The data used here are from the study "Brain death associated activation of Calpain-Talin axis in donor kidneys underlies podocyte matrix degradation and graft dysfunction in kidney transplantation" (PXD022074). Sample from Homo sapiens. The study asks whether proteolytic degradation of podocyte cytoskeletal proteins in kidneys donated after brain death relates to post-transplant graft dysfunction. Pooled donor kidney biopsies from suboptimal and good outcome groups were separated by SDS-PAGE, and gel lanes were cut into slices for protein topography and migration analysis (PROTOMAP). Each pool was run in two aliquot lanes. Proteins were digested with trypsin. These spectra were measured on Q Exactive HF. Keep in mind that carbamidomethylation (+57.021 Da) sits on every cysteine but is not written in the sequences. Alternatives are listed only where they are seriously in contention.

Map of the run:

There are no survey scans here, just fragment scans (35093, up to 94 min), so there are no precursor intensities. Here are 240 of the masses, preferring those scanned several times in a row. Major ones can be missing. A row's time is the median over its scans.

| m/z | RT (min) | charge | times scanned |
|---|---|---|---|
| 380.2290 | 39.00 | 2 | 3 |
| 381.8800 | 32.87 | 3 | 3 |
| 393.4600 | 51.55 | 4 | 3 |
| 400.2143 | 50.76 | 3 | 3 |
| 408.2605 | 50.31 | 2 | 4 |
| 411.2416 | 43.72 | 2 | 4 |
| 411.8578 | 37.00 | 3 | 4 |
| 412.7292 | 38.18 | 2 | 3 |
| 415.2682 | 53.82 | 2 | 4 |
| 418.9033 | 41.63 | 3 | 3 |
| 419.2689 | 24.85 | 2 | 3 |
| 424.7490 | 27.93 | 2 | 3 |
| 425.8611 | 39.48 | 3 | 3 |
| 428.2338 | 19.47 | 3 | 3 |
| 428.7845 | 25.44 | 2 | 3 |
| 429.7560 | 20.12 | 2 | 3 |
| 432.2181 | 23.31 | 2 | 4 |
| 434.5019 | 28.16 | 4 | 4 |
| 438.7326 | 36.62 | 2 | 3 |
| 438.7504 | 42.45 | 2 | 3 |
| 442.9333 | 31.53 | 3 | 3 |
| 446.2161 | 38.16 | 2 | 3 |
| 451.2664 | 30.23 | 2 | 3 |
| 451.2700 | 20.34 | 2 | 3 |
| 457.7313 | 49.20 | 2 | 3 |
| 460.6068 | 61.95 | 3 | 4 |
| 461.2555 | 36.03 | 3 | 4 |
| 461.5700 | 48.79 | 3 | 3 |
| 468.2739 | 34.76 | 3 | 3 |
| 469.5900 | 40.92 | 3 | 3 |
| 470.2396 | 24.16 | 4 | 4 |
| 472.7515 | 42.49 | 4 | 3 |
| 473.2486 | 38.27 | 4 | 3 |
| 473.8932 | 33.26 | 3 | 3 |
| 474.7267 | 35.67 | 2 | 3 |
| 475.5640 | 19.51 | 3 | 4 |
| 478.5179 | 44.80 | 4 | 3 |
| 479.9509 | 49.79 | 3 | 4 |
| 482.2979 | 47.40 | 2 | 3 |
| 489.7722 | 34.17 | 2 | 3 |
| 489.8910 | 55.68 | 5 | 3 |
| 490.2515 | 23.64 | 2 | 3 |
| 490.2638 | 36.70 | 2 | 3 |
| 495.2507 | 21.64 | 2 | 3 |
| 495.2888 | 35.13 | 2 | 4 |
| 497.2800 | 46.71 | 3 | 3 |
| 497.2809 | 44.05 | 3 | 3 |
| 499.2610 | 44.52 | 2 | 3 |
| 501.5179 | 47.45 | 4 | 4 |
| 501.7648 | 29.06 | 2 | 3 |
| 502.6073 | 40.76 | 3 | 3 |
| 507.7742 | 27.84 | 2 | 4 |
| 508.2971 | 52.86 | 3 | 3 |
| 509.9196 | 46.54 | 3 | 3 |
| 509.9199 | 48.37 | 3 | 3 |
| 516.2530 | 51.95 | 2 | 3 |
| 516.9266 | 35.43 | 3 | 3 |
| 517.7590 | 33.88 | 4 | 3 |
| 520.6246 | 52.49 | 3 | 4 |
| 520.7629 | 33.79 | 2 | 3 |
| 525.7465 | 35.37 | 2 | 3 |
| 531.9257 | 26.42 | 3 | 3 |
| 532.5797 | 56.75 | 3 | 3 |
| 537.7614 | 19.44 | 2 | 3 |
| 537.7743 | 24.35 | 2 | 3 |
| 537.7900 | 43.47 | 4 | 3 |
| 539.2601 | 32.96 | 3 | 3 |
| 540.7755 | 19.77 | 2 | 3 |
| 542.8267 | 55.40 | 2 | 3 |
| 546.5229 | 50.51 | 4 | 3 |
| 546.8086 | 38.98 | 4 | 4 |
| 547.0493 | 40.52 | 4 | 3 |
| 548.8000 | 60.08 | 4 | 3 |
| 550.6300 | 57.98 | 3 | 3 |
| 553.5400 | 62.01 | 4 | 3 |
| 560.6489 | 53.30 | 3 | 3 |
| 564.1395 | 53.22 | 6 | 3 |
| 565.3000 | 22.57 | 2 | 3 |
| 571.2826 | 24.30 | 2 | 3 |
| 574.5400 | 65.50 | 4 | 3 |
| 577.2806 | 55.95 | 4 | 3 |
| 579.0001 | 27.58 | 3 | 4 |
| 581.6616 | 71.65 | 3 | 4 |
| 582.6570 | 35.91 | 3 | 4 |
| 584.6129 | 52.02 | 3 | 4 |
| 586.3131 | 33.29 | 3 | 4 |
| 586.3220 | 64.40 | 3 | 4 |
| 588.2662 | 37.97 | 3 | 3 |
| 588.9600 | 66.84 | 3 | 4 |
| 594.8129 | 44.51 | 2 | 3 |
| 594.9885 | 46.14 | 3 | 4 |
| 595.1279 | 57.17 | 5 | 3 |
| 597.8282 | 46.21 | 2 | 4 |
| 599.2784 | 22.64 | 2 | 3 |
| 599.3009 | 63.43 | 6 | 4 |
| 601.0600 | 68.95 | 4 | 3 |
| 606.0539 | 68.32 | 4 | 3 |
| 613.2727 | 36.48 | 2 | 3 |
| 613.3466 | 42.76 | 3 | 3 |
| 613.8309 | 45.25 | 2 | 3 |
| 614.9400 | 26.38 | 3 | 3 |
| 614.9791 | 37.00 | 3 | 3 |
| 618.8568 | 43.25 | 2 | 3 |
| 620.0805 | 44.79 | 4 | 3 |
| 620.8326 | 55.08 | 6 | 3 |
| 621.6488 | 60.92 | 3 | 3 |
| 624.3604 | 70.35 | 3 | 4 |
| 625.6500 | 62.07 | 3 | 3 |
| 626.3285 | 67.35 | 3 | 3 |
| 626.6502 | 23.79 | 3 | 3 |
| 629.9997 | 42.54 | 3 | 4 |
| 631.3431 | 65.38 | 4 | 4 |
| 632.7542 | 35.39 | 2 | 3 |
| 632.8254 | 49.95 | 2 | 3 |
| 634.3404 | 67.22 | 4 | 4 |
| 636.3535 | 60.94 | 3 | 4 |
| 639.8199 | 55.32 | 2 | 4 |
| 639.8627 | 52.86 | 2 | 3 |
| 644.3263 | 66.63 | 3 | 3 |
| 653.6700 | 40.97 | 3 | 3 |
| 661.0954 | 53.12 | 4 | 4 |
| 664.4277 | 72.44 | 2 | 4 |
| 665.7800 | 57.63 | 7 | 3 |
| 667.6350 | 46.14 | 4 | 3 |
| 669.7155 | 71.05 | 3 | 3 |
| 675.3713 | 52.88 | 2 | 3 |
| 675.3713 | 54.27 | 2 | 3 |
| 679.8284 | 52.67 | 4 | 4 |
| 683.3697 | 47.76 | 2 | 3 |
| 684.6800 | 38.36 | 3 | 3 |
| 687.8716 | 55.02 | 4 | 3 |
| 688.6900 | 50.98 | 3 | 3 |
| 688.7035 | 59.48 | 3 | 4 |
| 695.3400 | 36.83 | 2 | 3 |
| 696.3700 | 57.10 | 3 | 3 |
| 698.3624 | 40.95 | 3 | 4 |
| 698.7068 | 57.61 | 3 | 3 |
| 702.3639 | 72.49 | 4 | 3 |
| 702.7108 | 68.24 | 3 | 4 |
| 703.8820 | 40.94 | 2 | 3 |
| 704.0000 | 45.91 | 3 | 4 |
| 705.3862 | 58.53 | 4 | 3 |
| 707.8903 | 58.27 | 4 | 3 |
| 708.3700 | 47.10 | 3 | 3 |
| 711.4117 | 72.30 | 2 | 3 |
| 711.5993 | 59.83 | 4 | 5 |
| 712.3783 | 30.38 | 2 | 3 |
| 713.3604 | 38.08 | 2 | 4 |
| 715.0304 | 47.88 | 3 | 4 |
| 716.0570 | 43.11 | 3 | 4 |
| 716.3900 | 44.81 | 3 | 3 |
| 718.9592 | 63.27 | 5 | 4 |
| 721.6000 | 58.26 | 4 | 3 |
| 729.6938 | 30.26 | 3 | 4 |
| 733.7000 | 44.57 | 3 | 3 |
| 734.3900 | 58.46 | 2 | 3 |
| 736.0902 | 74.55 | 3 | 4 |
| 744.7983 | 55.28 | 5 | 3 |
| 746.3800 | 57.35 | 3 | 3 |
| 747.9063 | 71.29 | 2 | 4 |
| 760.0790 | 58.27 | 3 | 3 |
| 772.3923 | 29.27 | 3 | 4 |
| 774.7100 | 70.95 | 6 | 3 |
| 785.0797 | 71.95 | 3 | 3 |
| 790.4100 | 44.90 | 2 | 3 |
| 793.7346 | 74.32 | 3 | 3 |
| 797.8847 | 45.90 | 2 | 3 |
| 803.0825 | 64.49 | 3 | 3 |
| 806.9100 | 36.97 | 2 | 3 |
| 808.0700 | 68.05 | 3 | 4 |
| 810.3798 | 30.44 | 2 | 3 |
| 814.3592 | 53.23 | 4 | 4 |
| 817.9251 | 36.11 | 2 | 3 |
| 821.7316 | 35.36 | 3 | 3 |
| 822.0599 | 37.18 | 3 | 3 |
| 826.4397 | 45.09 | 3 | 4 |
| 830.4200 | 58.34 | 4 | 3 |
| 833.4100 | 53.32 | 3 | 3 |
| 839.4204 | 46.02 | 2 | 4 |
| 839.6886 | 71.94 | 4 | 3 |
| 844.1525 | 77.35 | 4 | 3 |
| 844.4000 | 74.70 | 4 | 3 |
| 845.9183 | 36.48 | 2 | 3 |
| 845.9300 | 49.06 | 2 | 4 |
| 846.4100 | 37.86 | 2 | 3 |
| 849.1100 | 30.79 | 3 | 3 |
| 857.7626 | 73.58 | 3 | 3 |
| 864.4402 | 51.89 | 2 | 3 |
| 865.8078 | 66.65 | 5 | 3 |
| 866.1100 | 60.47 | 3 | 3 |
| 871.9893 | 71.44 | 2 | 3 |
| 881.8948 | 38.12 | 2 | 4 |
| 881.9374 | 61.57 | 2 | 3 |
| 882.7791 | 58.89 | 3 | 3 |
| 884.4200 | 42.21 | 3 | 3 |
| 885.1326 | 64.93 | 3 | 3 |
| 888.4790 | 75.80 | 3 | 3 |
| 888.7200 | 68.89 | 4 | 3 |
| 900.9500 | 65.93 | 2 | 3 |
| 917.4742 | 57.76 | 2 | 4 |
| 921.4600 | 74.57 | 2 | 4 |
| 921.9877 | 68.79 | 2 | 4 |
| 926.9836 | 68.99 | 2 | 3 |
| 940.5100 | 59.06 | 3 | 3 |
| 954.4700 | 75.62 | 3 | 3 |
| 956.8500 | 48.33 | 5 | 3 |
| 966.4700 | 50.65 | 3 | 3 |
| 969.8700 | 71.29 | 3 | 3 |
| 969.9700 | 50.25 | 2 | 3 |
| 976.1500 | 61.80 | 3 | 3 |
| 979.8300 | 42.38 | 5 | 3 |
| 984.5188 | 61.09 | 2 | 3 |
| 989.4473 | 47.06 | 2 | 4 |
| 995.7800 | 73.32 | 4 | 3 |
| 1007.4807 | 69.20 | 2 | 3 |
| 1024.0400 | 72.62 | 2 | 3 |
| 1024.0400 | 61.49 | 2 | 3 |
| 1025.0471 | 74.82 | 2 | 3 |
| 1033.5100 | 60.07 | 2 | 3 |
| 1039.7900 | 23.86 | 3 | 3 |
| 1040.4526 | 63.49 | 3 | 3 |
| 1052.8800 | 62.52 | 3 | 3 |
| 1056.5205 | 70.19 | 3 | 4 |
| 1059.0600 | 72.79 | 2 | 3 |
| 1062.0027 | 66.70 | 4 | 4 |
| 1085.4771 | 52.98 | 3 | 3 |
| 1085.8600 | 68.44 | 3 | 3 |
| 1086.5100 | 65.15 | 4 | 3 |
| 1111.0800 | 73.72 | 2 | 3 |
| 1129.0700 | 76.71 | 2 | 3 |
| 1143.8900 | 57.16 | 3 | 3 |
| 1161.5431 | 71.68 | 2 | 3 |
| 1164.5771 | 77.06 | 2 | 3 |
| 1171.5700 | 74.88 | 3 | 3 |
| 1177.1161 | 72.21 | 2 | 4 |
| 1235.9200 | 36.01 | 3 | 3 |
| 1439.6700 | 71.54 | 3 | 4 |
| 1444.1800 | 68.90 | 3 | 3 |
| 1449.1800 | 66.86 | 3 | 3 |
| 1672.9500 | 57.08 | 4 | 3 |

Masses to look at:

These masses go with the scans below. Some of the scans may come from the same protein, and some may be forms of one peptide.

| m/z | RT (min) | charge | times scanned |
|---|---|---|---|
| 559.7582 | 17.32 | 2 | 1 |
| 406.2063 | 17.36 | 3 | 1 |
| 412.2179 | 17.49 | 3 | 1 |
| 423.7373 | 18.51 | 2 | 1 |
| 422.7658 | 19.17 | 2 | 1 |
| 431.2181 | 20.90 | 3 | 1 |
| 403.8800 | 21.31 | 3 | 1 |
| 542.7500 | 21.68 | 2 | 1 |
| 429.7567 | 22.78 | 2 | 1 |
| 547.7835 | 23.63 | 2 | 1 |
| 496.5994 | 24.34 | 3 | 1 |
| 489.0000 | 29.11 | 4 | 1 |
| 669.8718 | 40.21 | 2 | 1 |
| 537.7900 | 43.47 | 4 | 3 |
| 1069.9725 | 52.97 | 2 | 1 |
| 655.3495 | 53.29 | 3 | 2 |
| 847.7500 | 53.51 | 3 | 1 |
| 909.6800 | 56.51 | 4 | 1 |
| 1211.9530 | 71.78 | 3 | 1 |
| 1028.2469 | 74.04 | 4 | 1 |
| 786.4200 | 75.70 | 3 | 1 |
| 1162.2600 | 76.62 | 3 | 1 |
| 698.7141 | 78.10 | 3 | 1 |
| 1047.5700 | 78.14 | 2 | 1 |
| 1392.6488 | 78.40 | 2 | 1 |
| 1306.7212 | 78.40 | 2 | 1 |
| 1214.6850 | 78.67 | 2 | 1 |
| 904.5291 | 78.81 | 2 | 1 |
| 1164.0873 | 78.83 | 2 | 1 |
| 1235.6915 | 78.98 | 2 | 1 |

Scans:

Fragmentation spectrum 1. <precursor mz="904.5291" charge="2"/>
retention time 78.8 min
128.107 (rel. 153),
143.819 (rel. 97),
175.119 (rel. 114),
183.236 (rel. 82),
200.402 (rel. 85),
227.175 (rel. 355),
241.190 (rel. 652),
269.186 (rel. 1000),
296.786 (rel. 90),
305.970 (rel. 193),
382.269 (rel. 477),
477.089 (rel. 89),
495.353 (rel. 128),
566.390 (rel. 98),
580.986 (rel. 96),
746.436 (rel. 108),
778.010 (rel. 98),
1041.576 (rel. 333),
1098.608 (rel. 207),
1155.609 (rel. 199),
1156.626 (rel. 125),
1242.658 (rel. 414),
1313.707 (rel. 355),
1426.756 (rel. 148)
Explained peaks:
m/z 175.119: y1 +R
m/z 1041.576: y9
m/z 1098.608: y10 +G
m/z 1242.658: y12 +SG
m/z 1313.707: y13 +A
m/z 269.186: b2 +(ac)-LI
m/z 382.269: b3 +I
m/z 495.353: b4 +L
m/z 566.390: b5 +A
m/z 128.107: a1
m/z 241.190: a2
m/z 227.175: int(II)
Proposed sequence: (ac)-LIILASGGPQALVNIMR [80%] / something unlisted [20%]
Source protein: Catenin beta-1 (CTNNB1, P35222), if the peptide is right

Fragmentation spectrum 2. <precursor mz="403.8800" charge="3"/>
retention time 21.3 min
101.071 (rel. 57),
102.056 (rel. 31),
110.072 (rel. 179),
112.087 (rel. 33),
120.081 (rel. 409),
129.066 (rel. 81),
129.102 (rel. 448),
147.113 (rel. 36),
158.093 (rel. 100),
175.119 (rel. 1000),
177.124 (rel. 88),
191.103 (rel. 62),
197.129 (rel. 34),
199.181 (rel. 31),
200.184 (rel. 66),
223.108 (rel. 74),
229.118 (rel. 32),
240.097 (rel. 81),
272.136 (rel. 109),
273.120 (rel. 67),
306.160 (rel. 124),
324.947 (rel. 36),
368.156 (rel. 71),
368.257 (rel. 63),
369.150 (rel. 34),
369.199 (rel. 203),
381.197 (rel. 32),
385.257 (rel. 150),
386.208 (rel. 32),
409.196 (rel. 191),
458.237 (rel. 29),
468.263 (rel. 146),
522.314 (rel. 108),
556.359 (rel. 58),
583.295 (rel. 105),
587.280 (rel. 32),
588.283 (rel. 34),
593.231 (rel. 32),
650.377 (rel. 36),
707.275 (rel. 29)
Explained peaks:
m/z 175.119: y1 +R
m/z 369.199: y3 +GH
m/z 468.263: y4 +V
m/z 583.295: y5 +D
m/z 158.093: y1-NH3
m/z 240.097: b2-NH3
m/z 368.156: b3-H2O
m/z 101.071: a1
m/z 102.056: imm E
m/z 110.072: imm H
m/z 112.087: imm R-NH3
Proposed sequence: QQELKDVGHR [90%]
Source protein: Catenin alpha-1 (CTNNA1, P35221)

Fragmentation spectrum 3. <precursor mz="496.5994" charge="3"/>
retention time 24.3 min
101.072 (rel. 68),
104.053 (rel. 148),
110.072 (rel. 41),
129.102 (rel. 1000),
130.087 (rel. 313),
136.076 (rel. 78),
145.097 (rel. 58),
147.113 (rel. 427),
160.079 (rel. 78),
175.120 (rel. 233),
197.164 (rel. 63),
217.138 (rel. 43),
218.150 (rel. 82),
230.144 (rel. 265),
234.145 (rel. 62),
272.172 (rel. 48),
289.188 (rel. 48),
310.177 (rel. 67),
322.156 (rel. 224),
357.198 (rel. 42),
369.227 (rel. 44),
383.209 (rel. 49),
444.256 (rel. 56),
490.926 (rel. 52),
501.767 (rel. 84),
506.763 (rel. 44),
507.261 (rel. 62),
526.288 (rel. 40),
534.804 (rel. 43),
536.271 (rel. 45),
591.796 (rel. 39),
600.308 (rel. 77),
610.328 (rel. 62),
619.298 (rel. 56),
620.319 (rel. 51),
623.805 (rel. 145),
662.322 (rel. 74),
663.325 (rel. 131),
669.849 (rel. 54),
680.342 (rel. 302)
Explained peaks:
m/z 147.113: y1 +K
m/z 218.150: y2 +A
m/z 289.188: y3 +A
m/z 145.097: y3++
m/z 444.256: y8++
m/z 501.767: y9++ +D
m/z 623.805: y11++ +ED
m/z 680.342: y12++ +L
m/z 536.271: b9++
m/z 600.308: b10++ +Q
m/z 129.102: y1-H2O
m/z 130.087: y1-NH3
m/z 357.198: y7-H2O++
m/z 591.796: b10-NH3++
m/z 490.926: parent-NH3+++
m/z 101.072: imm Q
Proposed sequence: KLEDDRNSLQAAK [99%]
Source protein: Transport and Golgi organization protein 1 homolog (MIA3, Q5JRA6)

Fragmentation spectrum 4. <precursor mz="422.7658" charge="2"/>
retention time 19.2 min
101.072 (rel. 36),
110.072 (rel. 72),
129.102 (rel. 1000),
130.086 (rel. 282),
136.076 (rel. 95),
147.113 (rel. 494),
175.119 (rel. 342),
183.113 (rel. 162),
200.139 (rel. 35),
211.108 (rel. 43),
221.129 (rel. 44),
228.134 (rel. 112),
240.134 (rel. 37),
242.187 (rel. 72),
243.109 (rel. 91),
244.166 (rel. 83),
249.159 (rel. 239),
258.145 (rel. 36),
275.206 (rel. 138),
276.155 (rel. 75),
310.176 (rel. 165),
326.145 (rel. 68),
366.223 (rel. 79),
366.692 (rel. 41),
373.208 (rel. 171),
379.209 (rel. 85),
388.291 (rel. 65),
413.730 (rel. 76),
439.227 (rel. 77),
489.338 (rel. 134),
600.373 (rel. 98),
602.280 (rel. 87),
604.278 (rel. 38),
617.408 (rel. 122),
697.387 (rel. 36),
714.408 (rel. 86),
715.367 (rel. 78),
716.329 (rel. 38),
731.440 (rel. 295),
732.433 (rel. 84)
Explained peaks:
m/z 147.113: y1 +K
m/z 275.206: y2 +K
m/z 388.291: y3 +L
m/z 489.338: y4 +T
m/z 731.440: y6 +NQ
m/z 366.223: y6++
m/z 228.134: b2 +LN
m/z 129.102: y1-H2O
m/z 130.086: y1-NH3
m/z 600.373: y5-NH3
m/z 714.408: y6-NH3
m/z 211.108: b2-NH3
m/z 439.227: b4-H2O
m/z 200.139: a2
m/z 101.072: imm Q
Proposed sequence: LNQTLKK [99%]
Source protein: Heat shock 70 kDa protein 4L (HSPA4L, O95757)

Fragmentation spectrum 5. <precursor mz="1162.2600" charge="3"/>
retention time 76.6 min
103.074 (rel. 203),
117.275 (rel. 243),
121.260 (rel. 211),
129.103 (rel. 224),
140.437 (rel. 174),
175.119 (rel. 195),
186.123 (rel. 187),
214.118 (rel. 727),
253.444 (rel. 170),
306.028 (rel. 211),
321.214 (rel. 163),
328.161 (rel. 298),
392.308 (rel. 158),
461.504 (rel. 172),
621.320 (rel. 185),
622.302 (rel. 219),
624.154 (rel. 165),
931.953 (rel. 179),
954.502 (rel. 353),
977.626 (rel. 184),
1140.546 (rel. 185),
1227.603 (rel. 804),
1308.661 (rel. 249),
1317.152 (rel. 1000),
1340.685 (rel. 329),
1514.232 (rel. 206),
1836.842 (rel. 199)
Explained peaks:
m/z 175.119: y1 +R
m/z 954.502: y8
m/z 1227.603: y10 +SW
m/z 1340.685: y11 +L
m/z 1317.152: y23++
m/z 214.118: b2 +NV
m/z 328.161: b3 +N
m/z 622.302: b5 +FF
m/z 1308.661: y23-NH3++
m/z 186.123: a2
Proposed sequence: NVNFFTKPPIGTWDQVAEVLSWQFSSTTKR as its M+1 isotope [90%]
Source protein: Signal transducer and activator of transcription 3 (STAT3, P40763)

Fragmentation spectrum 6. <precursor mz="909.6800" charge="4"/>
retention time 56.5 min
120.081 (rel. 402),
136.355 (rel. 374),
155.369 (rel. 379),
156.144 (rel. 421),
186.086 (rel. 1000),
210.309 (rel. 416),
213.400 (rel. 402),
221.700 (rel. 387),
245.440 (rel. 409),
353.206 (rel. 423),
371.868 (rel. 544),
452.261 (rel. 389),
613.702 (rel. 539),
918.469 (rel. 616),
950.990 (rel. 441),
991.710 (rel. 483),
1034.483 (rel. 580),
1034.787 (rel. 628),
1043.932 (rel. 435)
Explained peaks: nothing assigned
Proposed sequence: no reliable match

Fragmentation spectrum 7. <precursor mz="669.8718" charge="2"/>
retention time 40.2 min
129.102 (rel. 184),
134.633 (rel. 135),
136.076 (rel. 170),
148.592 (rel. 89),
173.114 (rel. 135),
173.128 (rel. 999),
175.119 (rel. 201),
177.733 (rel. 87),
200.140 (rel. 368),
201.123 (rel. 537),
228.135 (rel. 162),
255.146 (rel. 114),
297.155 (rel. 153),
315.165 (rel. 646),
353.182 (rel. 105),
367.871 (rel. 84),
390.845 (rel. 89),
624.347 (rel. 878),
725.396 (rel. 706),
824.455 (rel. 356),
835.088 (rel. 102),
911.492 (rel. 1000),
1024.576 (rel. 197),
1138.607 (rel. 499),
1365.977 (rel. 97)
Explained peaks:
m/z 175.119: y1 +R
m/z 624.347: y6
m/z 725.396: y7 +T
m/z 824.455: y8 +V
m/z 911.492: y9 +S
m/z 1024.576: y10 +L
m/z 1138.607: y11 +N
m/z 201.123: b2 +TV
m/z 315.165: b3 +N
m/z 255.146: y2-NH3
m/z 297.155: b3-H2O
m/z 173.128: a2
m/z 200.140: int(NL-CO)
m/z 228.135: int(NL)
m/z 353.182: int(PSPA)
Proposed sequence: TVNLSVTPSPAPR [99%]
Source protein: Phosphatase and actin regulator 4 (PHACTR4, Q8IZ21)

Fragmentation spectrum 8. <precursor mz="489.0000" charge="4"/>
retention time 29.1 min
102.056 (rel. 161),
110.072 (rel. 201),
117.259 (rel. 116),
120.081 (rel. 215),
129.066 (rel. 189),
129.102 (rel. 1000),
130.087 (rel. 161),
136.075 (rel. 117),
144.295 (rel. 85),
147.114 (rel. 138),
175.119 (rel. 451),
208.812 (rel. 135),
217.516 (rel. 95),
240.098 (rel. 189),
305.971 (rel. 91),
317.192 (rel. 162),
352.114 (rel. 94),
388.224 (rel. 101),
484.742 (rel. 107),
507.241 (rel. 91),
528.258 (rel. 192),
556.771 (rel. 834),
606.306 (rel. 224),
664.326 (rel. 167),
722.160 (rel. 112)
Explained peaks:
m/z 175.119: y1 +R
m/z 317.192: y3 +AA
m/z 388.224: y4 +A
m/z 528.258: y9++
m/z 556.771: y10++ +G
m/z 606.306: y11++ +V
m/z 240.098: b2-NH3
m/z 484.742: parent-NH3++++
m/z 102.056: imm E
m/z 110.072: imm H
Proposed sequence: QQELKDVGHRDQMAAAR [90%]
Source protein: Catenin alpha-1 (CTNNA1, P35221)

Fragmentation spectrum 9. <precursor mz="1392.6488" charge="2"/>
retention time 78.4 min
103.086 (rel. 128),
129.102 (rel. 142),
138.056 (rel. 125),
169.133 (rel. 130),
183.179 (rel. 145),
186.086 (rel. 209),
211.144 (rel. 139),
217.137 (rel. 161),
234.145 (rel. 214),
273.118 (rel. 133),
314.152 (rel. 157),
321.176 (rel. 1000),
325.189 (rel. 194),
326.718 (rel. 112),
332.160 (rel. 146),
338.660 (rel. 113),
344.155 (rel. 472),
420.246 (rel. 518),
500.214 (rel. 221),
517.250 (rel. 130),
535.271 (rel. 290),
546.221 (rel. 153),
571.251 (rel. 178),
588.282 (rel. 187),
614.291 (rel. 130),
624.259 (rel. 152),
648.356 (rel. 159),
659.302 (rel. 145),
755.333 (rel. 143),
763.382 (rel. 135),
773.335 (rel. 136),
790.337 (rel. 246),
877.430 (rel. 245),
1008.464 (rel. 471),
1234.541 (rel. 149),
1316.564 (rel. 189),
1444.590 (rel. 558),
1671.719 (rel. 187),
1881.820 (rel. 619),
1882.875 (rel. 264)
Explained peaks:
m/z 234.145: y2 +SK
m/z 321.176: y3 +S
m/z 420.246: y4 +V
m/z 535.271: y5 +D
m/z 648.356: y6 +L
m/z 763.382: y7 +D
m/z 877.430: y8 +N
m/z 1008.464: y9 +M
m/z 1444.590: y12 +ECF
m/z 1671.719: y14 +NI
m/z 332.160: b3 +LMS
m/z 517.250: b5 +AN
m/z 588.282: b6 +A
m/z 790.337: b8 +SD
m/z 129.102: y1-H2O
m/z 314.152: b3-H2O
m/z 500.214: b5-NH3
m/z 571.251: b6-NH3
m/z 217.137: a2
m/z 186.086: int(AN)
m/z 211.144: int(LP)
m/z 273.118: int(SAN)
m/z 325.189: int(PLN)
m/z 344.155: int(SANA)
Proposed sequence: LMSANASDLPLNIECFMNDLDVSSK [99%]
Source protein: Heat shock 70 kDa protein 4L (HSPA4L, O95757)

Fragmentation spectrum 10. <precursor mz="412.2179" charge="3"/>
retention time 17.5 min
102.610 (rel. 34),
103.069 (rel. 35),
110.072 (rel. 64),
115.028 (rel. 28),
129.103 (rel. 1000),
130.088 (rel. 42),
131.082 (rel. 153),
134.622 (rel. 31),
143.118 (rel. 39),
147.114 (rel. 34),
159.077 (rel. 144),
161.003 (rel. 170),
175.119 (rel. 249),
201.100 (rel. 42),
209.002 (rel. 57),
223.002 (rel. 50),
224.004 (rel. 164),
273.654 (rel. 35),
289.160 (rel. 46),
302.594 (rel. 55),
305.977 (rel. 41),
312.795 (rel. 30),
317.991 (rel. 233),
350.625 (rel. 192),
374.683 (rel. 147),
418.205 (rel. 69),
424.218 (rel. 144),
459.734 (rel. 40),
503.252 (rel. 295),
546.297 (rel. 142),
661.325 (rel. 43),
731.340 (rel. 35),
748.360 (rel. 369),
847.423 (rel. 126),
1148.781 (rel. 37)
Explained peaks:
m/z 175.119: y1 +R
m/z 418.205: y3 +QD
m/z 546.297: y4 +K
m/z 273.654: y4++
m/z 661.325: y5 +D
m/z 748.360: y6 +S
m/z 374.683: y6++
m/z 847.423: y7 +V
m/z 424.218: y7++
m/z 459.734: y8++ +A
m/z 503.252: y9++ +S
Proposed sequence: TKSAVSDKQDR [98%]
Source protein: Heat shock 70 kDa protein 4L (HSPA4L, O95757)

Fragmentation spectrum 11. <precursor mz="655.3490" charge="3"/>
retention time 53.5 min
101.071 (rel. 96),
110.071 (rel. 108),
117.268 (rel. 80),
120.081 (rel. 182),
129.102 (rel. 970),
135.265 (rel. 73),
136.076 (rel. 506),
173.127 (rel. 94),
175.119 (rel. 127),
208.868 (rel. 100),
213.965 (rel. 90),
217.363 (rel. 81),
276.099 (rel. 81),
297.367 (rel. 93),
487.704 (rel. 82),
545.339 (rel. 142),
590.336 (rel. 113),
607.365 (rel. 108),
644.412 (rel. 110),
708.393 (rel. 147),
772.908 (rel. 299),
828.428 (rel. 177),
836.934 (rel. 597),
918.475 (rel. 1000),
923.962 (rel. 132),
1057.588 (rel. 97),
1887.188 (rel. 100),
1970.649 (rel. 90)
Explained peaks:
m/z 175.119: y1 +R
m/z 545.339: y5
m/z 644.412: y6 +V
m/z 607.365: y10++
m/z 708.393: y12++ +SD
m/z 772.908: y13++ +E
m/z 836.934: y14++ +Q
m/z 918.475: y15++ +Y
m/z 828.428: y14-NH3++
m/z 101.071: imm Q
m/z 136.076: imm Y
Proposed sequence: KYQESDRQWVVGLLSR [99%]
Source protein: N-acetyltransferase 8 (NAT8, Q9UHE5)

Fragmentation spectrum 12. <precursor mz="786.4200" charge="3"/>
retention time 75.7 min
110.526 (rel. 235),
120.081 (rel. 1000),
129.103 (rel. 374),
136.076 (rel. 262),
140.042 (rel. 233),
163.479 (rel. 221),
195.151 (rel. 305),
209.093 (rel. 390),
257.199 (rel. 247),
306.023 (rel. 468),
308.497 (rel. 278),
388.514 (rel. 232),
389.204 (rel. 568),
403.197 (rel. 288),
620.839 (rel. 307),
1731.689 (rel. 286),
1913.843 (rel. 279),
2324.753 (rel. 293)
Explained peaks: nothing assigned
Proposed sequence: no peptide assigned

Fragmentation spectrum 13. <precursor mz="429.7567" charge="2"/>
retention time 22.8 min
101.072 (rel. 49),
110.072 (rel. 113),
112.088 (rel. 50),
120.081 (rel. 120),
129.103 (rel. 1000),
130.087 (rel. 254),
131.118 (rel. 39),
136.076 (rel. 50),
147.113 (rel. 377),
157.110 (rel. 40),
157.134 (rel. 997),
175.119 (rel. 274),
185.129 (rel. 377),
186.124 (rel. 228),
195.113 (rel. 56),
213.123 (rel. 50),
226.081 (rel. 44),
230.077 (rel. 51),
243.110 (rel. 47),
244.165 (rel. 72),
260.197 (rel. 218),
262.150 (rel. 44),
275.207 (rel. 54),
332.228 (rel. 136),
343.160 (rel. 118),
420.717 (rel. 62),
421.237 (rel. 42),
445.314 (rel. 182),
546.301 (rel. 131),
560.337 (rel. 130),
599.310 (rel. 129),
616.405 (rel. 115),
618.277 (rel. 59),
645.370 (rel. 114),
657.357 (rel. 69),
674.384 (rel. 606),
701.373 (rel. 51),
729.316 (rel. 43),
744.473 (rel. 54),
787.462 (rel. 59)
Explained peaks:
m/z 147.113: y1 +K
m/z 275.207: y2 +K
m/z 332.228: y3 +G
m/z 445.314: y4 +L
m/z 560.337: y5 +D
m/z 674.384: y6 +N
m/z 787.462: y7 +L
m/z 185.129: b2 +AL
m/z 129.103: y1-H2O
m/z 130.087: y1-NH3
m/z 657.357: y6-NH3
m/z 157.134: a2
m/z 421.237: parent-NH3++
m/z 186.124: int(GK)
m/z 230.077: int(ND)
m/z 343.160: int(LND)
Proposed sequence: ALNDLGKK [99%]
Source protein: Heat shock 70 kDa protein 4L (HSPA4L, O95757)

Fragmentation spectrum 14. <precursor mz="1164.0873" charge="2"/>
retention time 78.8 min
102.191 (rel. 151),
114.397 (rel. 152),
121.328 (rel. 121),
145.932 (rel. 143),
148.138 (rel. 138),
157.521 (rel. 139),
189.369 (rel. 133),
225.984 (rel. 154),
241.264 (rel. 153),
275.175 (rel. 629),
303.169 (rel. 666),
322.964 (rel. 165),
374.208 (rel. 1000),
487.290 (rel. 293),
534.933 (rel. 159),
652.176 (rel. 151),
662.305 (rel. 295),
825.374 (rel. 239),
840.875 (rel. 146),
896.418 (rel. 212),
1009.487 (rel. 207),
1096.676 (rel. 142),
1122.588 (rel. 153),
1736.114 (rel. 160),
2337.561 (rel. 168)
Explained peaks:
m/z 662.305: y6
m/z 825.374: y7 +Y
m/z 896.418: y8 +A
m/z 1009.487: y9 +L
m/z 1122.588: y10 +I
m/z 303.169: b2 +(ac)-FL
m/z 374.208: b3 +A
m/z 487.290: b4 +I
m/z 275.175: a2
Proposed sequence: (ac)-FLAITTDCLQILAYGNQESK [35%] / (ac)-FLAITTDCLQLLAYGNQESK [5%] / something unlisted [60%]
Source protein: Catenin beta-1 (CTNNB1, P35222) (or a close relative), if the peptide is right

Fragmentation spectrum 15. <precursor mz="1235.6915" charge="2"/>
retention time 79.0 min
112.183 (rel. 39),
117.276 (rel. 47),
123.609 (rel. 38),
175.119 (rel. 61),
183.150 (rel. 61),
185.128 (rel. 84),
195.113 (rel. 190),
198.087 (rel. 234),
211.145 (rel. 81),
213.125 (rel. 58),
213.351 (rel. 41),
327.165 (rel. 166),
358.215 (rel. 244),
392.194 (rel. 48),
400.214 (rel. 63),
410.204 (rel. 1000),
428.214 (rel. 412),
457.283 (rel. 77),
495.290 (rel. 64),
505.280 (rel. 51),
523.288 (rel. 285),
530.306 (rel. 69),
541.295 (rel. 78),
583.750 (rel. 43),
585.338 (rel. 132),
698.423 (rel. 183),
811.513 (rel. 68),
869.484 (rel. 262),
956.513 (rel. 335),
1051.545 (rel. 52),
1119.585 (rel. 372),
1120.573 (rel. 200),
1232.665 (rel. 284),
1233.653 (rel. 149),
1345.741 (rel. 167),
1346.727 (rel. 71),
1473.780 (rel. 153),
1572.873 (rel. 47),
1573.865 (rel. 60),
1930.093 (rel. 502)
Explained peaks:
m/z 175.119: y1 +R
m/z 530.306: y4 +NIQ
m/z 869.484: y7 +PIE
m/z 956.513: y8 +S
m/z 1119.585: y9 +Y
m/z 1232.665: y10 +L
m/z 1345.741: y11 +L
m/z 1473.780: y12 +Q
m/z 1572.873: y13 +V
m/z 1930.093: y16 +PLF
m/z 213.125: b2 +(ac)-GL
m/z 327.165: b3 +N
m/z 428.214: b4 +T
m/z 541.295: b5 +I
m/z 195.113: b2-H2O
m/z 410.204: b4-H2O
m/z 523.288: b5-H2O
m/z 185.128: a2
m/z 183.150: int(IP-CO)
m/z 211.145: int(IP)
m/z 358.215: int(PLF)
m/z 457.283: int(PLFV)
m/z 585.338: int(PLFVQ)
m/z 698.423: int(PLFVQL)
m/z 1573.865: y13 isotope
Proposed sequence: (ac)-GLNTIPLFVQLLYSPIENIQR [90%]
Source protein: Catenin beta-1 (CTNNB1, P35222)

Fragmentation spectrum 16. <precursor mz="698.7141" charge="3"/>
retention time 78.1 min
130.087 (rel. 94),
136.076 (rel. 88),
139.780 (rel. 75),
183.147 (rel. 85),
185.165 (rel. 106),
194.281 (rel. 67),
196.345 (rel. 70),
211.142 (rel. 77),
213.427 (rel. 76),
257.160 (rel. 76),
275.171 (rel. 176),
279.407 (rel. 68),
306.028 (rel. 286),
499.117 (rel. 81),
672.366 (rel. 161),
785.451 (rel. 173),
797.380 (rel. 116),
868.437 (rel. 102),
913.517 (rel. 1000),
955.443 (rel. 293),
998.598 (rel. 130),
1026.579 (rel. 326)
Explained peaks:
m/z 275.171: y2 +QK
m/z 797.380: y6
m/z 868.437: y7 +A
m/z 955.443: y8 +S
m/z 672.366: b6
m/z 785.451: b7 +L
m/z 913.517: b9 +AG
m/z 1026.579: b10 +L
m/z 130.087: y1-NH3
m/z 257.160: y2-H2O
m/z 998.598: a10
m/z 136.076: imm Y
Proposed sequence: RSIVSELAGLLSAMEYVQK [90%]
Source protein: Signal transducer and activator of transcription 3 (STAT3, P40763)

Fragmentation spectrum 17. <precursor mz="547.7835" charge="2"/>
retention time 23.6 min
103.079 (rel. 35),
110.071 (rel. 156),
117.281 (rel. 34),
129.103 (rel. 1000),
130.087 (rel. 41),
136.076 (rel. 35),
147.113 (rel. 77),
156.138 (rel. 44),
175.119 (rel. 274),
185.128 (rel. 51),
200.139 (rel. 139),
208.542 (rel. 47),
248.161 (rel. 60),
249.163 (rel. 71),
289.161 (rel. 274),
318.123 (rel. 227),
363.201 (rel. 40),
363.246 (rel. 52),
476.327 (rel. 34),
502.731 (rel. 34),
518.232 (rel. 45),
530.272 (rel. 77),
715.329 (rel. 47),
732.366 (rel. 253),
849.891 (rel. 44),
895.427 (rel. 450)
Explained peaks:
m/z 175.119: y1 +R
m/z 289.161: y2 +N
m/z 518.232: y4 +ND
m/z 732.366: y6 +TL
m/z 895.427: y7 +Y
m/z 200.139: b2 +AK
m/z 363.201: b3 +Y
m/z 715.329: y6-NH3
m/z 136.076: imm Y
Proposed sequence: AKYTLNDNR [99%]
Source protein: Plexin-B1 (PLXNB1, O43157)

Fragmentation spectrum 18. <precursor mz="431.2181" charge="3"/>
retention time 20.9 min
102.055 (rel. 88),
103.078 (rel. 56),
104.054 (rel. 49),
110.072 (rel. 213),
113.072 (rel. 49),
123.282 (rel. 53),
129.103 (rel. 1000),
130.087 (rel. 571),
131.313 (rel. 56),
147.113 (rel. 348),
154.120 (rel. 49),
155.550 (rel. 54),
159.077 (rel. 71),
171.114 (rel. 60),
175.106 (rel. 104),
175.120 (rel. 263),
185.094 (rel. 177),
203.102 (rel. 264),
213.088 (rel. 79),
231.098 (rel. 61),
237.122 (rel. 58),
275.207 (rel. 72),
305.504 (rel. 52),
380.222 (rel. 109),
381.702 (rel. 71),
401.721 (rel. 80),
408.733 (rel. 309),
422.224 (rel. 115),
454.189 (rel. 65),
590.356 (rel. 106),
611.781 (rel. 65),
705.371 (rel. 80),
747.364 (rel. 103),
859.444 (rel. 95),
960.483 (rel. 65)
Explained peaks:
m/z 147.113: y1 +K
m/z 275.207: y2 +K
m/z 590.356: y5 +SEV
m/z 705.371: y6 +D
m/z 401.721: y7++ +P
m/z 859.444: y8 +G
m/z 960.483: y9 +T
m/z 203.102: b2 +TT
m/z 129.103: y1-H2O
m/z 130.087: y1-NH3
m/z 185.094: b2-H2O
m/z 175.106: a2
m/z 102.055: imm E
Proposed sequence: TTETGPDSEVKK [99%]
Source protein: Band 4.1-like protein 1 (EPB41L1, Q9H4G0)

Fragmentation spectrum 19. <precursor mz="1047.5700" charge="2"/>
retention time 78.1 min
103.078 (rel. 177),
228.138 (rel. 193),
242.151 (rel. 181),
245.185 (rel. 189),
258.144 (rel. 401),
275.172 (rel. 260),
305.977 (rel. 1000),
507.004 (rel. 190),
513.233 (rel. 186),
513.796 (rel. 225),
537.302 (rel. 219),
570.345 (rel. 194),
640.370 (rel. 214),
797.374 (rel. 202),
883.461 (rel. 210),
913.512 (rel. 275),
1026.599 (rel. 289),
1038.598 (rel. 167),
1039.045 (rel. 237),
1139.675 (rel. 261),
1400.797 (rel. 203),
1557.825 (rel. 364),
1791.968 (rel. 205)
Same neutral mass as scan 16, in a different charge state and at about the same time. Recurring here: scan 16's b9, b10, y2 and y6.
Explained peaks:
m/z 275.172: y2 +QK
m/z 537.302: y4 +YV
m/z 797.374: y6 +ME
m/z 913.512: b9
m/z 1026.599: b10 +L
m/z 513.796: b10++
m/z 1139.675: b11 +L
m/z 570.345: b11++
m/z 1557.825: b15
m/z 258.144: y2-NH3
m/z 640.370: b13-H2O++
m/z 1039.045: parent-NH3++
m/z 242.151: int(LAG)
Proposed sequence: RSIVSELAGLLSAMEYVQK [90%]
Source protein: Signal transducer and activator of transcription 3 (STAT3, P40763)

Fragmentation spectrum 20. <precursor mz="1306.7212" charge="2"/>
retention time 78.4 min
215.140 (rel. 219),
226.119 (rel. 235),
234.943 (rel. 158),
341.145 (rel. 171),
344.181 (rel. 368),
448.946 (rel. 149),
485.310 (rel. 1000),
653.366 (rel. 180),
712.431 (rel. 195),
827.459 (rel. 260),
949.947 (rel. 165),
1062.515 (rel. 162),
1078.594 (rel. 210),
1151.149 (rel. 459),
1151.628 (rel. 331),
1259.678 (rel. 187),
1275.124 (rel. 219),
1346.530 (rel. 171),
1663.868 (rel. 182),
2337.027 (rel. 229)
Explained peaks:
m/z 485.310: y4
m/z 712.431: y6 +NL
m/z 1078.594: y19++
m/z 215.140: b2 +TL
m/z 344.181: b3 +E
Proposed sequence: TLEILDVSNNNLNLFSLNLPQLK [60%] / something unlisted [40%]
Source protein: Toll-like receptor 2 (TLR2, O60603), if the peptide is right

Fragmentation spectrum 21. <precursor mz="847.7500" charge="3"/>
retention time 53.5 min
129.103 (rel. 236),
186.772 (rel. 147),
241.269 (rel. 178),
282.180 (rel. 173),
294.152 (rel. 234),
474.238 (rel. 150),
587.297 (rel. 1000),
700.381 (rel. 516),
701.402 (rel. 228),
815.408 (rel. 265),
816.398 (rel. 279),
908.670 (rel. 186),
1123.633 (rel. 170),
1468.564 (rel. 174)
Explained peaks:
m/z 587.297: y5
m/z 294.152: y5++
m/z 700.381: y6 +L
m/z 815.408: y7 +D
m/z 474.238: int(ICVT)
Proposed sequence: TKFICVTPTTCSNTIDLPMSPR as its M+2 isotope [45%] / TKFICVTPTTCSN(deam)TIDLPMSPR as its M+1 isotope [15%] / something unlisted [40%]
Source protein: Signal transducer and activator of transcription 3 (STAT3, P40763), if the peptide is right

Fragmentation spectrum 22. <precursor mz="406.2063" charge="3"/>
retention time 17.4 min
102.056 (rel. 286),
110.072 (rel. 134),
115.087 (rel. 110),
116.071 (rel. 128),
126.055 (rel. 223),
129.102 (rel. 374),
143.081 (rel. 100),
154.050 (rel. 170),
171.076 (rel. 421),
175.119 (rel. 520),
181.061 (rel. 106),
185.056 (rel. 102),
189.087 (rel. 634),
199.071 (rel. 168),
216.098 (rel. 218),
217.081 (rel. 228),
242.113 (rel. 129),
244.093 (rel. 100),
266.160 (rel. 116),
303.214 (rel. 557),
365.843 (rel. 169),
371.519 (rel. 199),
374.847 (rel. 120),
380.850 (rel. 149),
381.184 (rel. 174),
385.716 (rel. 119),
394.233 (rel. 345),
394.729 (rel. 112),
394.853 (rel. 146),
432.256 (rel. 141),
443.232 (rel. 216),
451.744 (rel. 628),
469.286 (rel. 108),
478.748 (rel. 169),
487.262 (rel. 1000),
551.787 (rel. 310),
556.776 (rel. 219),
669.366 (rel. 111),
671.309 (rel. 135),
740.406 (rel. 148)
Explained peaks:
m/z 175.119: y1 +R
m/z 303.214: y2 +K
m/z 432.256: y3 +E
m/z 394.233: y6++ +RQA
m/z 451.744: y7++ +D
m/z 487.262: y8++ +A
m/z 551.787: y9++ +E
m/z 244.093: b2 +NE
m/z 385.716: y6-NH3++
m/z 443.232: y7-NH3++
m/z 478.748: y8-NH3++
m/z 216.098: a2
m/z 102.056: imm E
Proposed sequence: NEADRQAEKR [99%]
Source protein: Phosphatase and actin regulator 4 (PHACTR4, Q8IZ21)

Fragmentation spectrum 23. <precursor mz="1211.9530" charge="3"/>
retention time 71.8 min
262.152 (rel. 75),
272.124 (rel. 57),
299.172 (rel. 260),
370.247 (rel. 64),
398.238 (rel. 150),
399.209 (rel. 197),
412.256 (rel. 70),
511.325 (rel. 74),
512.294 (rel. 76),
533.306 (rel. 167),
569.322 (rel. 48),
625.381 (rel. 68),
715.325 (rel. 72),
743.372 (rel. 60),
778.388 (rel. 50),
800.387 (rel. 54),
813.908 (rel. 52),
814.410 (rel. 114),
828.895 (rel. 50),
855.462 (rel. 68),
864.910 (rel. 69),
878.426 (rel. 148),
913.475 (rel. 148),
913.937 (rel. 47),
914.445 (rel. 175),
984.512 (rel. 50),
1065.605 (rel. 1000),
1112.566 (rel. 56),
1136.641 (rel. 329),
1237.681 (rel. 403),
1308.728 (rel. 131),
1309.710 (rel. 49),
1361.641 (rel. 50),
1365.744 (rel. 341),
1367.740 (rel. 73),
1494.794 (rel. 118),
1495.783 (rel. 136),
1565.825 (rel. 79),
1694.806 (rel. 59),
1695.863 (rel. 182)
Explained peaks:
m/z 262.152: y2 +SR
m/z 399.209: y3 +H
m/z 512.294: y4 +L
m/z 625.381: y5 +L
m/z 855.462: y7 +TE
m/z 1065.605: y9 +PL
m/z 533.306: y9++
m/z 1136.641: y10 +A
m/z 1237.681: y11 +T
m/z 1308.728: y12 +A
m/z 1365.744: y13 +G
m/z 1494.794: y14 +E
m/z 1565.825: y15 +A
m/z 299.172: b4
m/z 398.238: b5 +V
m/z 511.325: b6 +L
m/z 800.387: b8 +CE
m/z 913.475: b9 +L
m/z 984.512: b10 +A
m/z 1112.566: b11 +Q
m/z 778.388: b15++
m/z 813.908: b16++ +A
m/z 878.426: b17++ +E
m/z 913.937: b18++ +A
m/z 370.247: a5
m/z 272.124: int(EAA)
Proposed sequence: VAAGVLCELAQDKEAAEAIEAEGATAPLTELLHSR [99%]
Source protein: Catenin beta-1 (CTNNB1, P35222)

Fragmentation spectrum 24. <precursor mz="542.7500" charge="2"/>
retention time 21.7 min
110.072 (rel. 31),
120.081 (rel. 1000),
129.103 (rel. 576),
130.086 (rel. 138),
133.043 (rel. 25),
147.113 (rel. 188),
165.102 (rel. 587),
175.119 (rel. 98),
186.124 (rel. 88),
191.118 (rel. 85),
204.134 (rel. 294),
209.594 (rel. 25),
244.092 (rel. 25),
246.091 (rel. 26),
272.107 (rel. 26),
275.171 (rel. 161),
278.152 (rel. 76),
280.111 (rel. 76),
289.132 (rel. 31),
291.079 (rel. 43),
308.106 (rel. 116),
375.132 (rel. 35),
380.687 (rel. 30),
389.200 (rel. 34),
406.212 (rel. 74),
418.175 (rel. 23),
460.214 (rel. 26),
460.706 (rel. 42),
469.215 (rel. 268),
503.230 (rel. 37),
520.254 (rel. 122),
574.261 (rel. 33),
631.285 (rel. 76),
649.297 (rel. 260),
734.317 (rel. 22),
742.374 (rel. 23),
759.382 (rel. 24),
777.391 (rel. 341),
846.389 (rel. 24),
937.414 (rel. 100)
Explained peaks:
m/z 147.113: y1 +K
m/z 204.134: y2 +G
m/z 275.171: y3 +A
m/z 406.212: y4 +M
m/z 520.254: y5 +N
m/z 649.297: y6 +E
m/z 777.391: y7 +K
m/z 389.200: y7++
m/z 937.414: y8 +C
m/z 469.215: y8++
m/z 308.106: b2 +FC
m/z 129.103: y1-H2O
m/z 130.086: y1-NH3
m/z 186.124: y2-H2O
m/z 503.230: y5-NH3
m/z 631.285: y6-H2O
m/z 759.382: y7-H2O
m/z 380.687: y7-NH3++
m/z 460.214: y8-H2O++
m/z 460.706: y8-NH3++
m/z 280.111: a2
m/z 244.092: int(EN)
m/z 246.091: int(NM)
m/z 289.132: int(CK)
m/z 375.132: int(ENM)
m/z 418.175: int(CKE)
m/z 120.081: imm F
m/z 133.043: imm C(cam)
Proposed sequence: FCKENMAGK [99%]
Source protein: Signal transducer and activator of transcription 3 (STAT3, P40763)

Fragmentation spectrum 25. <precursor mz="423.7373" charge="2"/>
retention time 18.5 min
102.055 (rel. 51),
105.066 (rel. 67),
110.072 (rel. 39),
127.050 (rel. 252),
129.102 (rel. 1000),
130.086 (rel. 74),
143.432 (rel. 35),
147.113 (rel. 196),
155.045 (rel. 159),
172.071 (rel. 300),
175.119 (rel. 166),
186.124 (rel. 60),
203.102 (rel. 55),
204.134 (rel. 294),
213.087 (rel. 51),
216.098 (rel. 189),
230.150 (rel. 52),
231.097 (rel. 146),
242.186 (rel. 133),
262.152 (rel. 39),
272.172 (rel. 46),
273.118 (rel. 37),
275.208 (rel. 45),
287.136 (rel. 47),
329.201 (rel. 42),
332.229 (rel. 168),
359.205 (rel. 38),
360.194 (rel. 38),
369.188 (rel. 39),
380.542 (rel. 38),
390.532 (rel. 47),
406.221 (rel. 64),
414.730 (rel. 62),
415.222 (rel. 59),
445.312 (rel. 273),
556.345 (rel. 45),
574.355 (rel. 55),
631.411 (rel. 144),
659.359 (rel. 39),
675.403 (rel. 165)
Explained peaks:
m/z 147.113: y1 +K
m/z 204.134: y2 +G
m/z 332.229: y3 +K
m/z 445.312: y4 +L
m/z 574.355: y5 +E
m/z 675.403: y6 +T
m/z 172.071: b2 +GN
m/z 273.118: b3 +T
m/z 129.102: y1-H2O
m/z 130.086: y1-NH3
m/z 186.124: y2-H2O
m/z 556.345: y5-H2O
m/z 329.201: y6-H2O++
m/z 155.045: b2-NH3
m/z 414.730: parent-H2O++
m/z 415.222: parent-NH3++
m/z 102.055: imm E
Proposed sequence: GNTELKGK [99%]
Source protein: Cell adhesion molecule 1 (CADM1, Q9BY67)

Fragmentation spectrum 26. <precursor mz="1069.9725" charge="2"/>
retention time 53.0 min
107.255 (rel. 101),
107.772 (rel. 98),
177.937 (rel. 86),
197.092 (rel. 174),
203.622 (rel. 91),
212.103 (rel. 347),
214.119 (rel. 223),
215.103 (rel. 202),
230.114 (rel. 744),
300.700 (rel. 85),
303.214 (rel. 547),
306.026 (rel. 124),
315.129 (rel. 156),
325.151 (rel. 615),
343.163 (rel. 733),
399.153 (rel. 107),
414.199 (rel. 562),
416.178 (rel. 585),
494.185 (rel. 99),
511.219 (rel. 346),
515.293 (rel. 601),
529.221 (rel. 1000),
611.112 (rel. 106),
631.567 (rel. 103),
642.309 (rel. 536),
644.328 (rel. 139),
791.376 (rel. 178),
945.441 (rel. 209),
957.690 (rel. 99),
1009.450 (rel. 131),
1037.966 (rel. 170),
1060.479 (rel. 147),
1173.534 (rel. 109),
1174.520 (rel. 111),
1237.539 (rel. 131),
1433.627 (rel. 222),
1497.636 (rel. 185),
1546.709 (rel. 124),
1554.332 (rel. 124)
Explained peaks:
m/z 303.214: y2 +RK
m/z 515.293: y4 +PD
m/z 644.328: y5 +E
m/z 791.376: y6 +M(ox)
m/z 1009.450: y8 +M(ox)A
m/z 1237.539: y10 +LD
m/z 1497.636: y12 +ME
m/z 215.103: b2 +(ac)-AT
m/z 343.163: b3 +Q
m/z 414.199: b4 +A
m/z 529.221: b5 +D
m/z 642.309: b6 +L
m/z 945.441: y8-CH4SO
m/z 1060.479: y9-CH4SO
m/z 197.092: b2-H2O
m/z 325.151: b3-H2O
m/z 511.219: b5-H2O
m/z 212.103: int(TQ-H2O)
m/z 230.114: int(TQ)
m/z 315.129: int(QAD)
m/z 416.178: int(TQAD)
Proposed sequence: (ac)-ATQADLMELDM(ox)AM(ox)EPDRK [99%]
Source protein: Catenin beta-1 (CTNNB1, P35222)

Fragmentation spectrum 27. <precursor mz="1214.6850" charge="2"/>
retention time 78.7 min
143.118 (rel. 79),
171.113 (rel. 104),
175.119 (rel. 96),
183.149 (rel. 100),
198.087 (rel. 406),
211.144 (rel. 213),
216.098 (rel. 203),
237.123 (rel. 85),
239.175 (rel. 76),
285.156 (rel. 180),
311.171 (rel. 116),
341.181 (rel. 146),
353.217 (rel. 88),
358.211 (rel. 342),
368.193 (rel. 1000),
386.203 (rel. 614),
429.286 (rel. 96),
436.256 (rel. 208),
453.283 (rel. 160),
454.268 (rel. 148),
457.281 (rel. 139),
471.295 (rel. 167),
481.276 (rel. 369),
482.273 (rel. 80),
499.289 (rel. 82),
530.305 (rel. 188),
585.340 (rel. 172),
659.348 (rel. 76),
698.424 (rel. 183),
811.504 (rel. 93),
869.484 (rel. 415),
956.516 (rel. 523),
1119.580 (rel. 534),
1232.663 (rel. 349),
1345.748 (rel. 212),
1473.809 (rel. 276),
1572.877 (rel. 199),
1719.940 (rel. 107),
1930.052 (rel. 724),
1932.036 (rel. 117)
Against scan 15, the neutral mass is about 42.01 Da lighter. Shared peaks include scan 15's y4, y7, y8, y9, y10, y11, y12 and y13. Moved by the same mass: that scan's b2 to 171.113, b3 to 285.156, b4 to 386.203, b5 to 499.289.
Explained peaks:
m/z 175.119: y1 +R
m/z 530.305: y4 +NIQ
m/z 659.348: y5 +E
m/z 869.484: y7 +PI
m/z 956.516: y8 +S
m/z 1119.580: y9 +Y
m/z 1232.663: y10 +L
m/z 1345.748: y11 +L
m/z 1473.809: y12 +Q
m/z 1572.877: y13 +V
m/z 1719.940: y14 +F
m/z 171.113: b2 +GL
m/z 285.156: b3 +N
m/z 386.203: b4 +T
m/z 499.289: b5 +I
m/z 368.193: b4-H2O
m/z 481.276: b5-H2O
m/z 143.118: a2
m/z 358.211: a4
m/z 471.295: a5
m/z 183.149: int(IP-CO)
m/z 198.087: int(NT-H2O)
m/z 211.144: int(IP)
m/z 216.098: int(NT)
m/z 457.281: int(PLFV)
m/z 585.340: int(PLFVQ)
m/z 698.424: int(PLFVQL)
Proposed sequence: GLNTIPLFVQLLYSPIENIQR [99%]
Source protein: Catenin beta-1 (CTNNB1, P35222)

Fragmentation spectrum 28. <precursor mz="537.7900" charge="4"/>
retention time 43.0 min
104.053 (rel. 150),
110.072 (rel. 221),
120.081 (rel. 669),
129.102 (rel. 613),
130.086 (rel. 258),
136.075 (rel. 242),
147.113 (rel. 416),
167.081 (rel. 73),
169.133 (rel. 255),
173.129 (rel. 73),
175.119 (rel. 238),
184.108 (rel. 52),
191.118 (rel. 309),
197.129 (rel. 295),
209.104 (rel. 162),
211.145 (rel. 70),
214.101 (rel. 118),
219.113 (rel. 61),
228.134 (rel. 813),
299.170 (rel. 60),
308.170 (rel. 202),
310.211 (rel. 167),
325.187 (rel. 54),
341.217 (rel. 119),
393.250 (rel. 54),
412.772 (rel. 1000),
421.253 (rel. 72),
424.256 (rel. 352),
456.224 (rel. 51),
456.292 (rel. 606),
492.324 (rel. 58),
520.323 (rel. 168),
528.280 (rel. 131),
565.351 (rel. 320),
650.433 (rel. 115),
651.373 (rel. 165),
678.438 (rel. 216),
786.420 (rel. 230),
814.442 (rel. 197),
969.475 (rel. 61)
Explained peaks: nothing assigned
Proposed sequence: not identified

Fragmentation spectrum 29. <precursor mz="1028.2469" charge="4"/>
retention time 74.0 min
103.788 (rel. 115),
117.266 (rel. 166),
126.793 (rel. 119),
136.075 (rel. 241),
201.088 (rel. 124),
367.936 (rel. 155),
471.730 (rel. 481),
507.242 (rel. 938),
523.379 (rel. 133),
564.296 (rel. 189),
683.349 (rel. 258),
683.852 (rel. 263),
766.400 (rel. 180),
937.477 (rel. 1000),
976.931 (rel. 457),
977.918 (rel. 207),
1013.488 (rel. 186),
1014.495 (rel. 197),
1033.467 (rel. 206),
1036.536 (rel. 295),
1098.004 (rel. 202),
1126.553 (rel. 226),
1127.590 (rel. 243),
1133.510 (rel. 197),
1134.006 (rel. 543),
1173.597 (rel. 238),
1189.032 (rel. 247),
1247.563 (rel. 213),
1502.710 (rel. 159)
Explained peaks:
m/z 766.400: y6
m/z 937.477: y8 +GN
m/z 1036.536: y9 +V
m/z 1173.597: y10 +H
m/z 1502.710: y13 +AEE
m/z 976.931: y17++
m/z 1033.467: y18++ +L
m/z 1098.004: y19++ +E
m/z 1133.510: y20++ +A
m/z 471.730: b8++
m/z 1013.488: b9 +A
m/z 507.242: b9++
m/z 1126.553: b10 +L
m/z 1189.032: y21-NH3++
m/z 683.349: b13-H2O++
m/z 1014.495: b19-NH3++
m/z 201.088: int(AE)
m/z 136.075: imm Y
m/z 683.852: b13-H2O++ isotope
Proposed sequence: LPCSFVTHALLGSYAVQAELGDYDAEEHVGNYVSELR [90%]
Source protein: Band 4.1-like protein 1 (EPB41L1, Q9H4G0)

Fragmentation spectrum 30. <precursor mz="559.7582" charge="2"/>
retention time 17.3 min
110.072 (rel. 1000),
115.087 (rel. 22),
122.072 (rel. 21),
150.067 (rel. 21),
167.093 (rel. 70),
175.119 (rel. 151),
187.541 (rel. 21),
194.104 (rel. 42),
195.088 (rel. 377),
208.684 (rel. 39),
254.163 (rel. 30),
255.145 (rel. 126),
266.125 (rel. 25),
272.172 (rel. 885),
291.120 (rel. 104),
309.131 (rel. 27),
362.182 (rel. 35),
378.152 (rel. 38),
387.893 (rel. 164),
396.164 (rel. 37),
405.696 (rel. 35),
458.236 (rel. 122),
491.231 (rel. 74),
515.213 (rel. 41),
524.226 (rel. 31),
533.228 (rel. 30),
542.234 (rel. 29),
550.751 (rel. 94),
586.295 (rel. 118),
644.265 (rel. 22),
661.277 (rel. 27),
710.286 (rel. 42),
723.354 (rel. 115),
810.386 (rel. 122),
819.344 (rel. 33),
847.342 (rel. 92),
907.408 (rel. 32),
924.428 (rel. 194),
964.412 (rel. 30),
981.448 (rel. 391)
Explained peaks:
m/z 175.119: y1 +R
m/z 272.172: y2 +P
m/z 458.236: y4 +GE
m/z 586.295: y5 +Q
m/z 723.354: y6 +H
m/z 362.182: y6++
m/z 810.386: y7 +S
m/z 405.696: y7++
m/z 924.428: y8 +N
m/z 981.448: y9 +G
m/z 491.231: y9++
m/z 195.088: b2 +HG
m/z 309.131: b3 +N
m/z 396.164: b4 +S
m/z 661.277: b6 +HQ
m/z 847.342: b8 +GE
m/z 254.163: y2-H2O
m/z 255.145: y2-NH3
m/z 907.408: y8-NH3
m/z 291.120: b3-H2O
m/z 378.152: b4-H2O
m/z 515.213: b5-H2O
m/z 167.093: a2
m/z 550.751: parent-H2O++
m/z 266.125: int(HQ)
m/z 110.072: imm H
Proposed sequence: HGNSHQGEPR [99%]
Source protein: Keratin, type I cytoskeletal 10 (KRT10, P13645) (or a close relative), a common contaminant

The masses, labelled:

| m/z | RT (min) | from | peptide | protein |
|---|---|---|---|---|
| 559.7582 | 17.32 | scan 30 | HGNSHQGEPR | KRT10 (or a close relative), a contaminant |
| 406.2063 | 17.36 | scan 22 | NEADRQAEKR | PHACTR4 |
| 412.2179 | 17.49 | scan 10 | TKSAVSDKQDR | HSPA4L |
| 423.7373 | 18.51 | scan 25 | GNTELKGK | CADM1 |
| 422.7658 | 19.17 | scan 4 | LNQTLKK | HSPA4L |
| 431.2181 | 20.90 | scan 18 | TTETGPDSEVKK | EPB41L1 |
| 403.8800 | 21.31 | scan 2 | QQELKDVGHR | CTNNA1 |
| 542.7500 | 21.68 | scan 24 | FCKENMAGK | STAT3 |
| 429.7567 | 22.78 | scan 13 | ALNDLGKK | HSPA4L |
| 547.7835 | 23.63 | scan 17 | AKYTLNDNR | PLXNB1 |
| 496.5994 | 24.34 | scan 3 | KLEDDRNSLQAAK | MIA3 |
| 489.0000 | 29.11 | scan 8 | QQELKDVGHRDQMAAAR | CTNNA1 |
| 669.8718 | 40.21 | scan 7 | TVNLSVTPSPAPR | PHACTR4 |
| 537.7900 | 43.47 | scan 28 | unknown | - |
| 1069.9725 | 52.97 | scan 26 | (ac)-ATQADLMELDM(ox)AM(ox)EPDRK | CTNNB1 |
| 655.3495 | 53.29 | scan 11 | KYQESDRQWVVGLLSR | NAT8 |
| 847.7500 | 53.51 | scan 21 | TKFICVTPTTCSNTIDLPMSPR as its M+2 isotope (only a guess) | STAT3, if the peptide is right |
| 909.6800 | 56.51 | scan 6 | unknown | - |
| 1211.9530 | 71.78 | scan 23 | VAAGVLCELAQDKEAAEAIEAEGATAPLTELLHSR | CTNNB1 |
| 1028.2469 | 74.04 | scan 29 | LPCSFVTHALLGSYAVQAELGDYDAEEHVGNYVSELR | EPB41L1 |
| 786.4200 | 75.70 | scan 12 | unknown | - |
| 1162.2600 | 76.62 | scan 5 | NVNFFTKPPIGTWDQVAEVLSWQFSSTTKR as its M+1 isotope | STAT3 |
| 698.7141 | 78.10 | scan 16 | RSIVSELAGLLSAMEYVQK | STAT3 |
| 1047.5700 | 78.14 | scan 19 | RSIVSELAGLLSAMEYVQK | STAT3 |
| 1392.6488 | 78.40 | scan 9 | LMSANASDLPLNIECFMNDLDVSSK | HSPA4L |
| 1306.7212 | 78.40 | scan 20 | TLEILDVSNNNLNLFSLNLPQLK (uncertain) | TLR2, if the peptide is right |
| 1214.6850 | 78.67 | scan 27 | GLNTIPLFVQLLYSPIENIQR | CTNNB1 |
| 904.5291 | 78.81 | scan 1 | (ac)-LIILASGGPQALVNIMR (uncertain) | CTNNB1, if the peptide is right |
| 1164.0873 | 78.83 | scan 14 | (ac)-FLAITTDCLQILAYGNQESK (only a guess) | CTNNB1 (or a close relative), if the peptide is right |
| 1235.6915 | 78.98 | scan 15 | (ac)-GLNTIPLFVQLLYSPIENIQR | CTNNB1 |

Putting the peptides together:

- Scans 2 and 8: 2 peptides of Catenin alpha-1 (CTNNA1, P35221). These scans cover residues 195-211 of its 906 residues.
- Scans 4, 9, 10 and 13: 4 peptides of Heat shock 70 kDa protein 4L (HSPA4L, O95757). These scans cover residues 276-300, 557-574 and 701-708 of its 839 residues.
- Scans 5, 16, 19 and 24: 3 peptides of Signal transducer and activator of transcription 3 (STAT3, P40763). These scans cover residues 215-233, 489-518 and 549-557 of its 770 residues. Scan 21 may belong here too.
- Scans 7 and 22: 2 peptides of Phosphatase and actin regulator 4 (PHACTR4, Q8IZ21). These scans cover residues 220-232 and 608-617 of its 702 residues.
- Scans 15, 23, 26 and 27: 3 peptides of Catenin beta-1 (CTNNB1, P35222). These scans cover residues 2-19 and 592-647 of its 781 residues. Scans 1 and 14 may belong here too.
- Scans 18 and 29: 2 peptides of Band 4.1-like protein 1 (EPB41L1, Q9H4G0). These scans cover residues 2-13 and 205-241 of its 881 residues.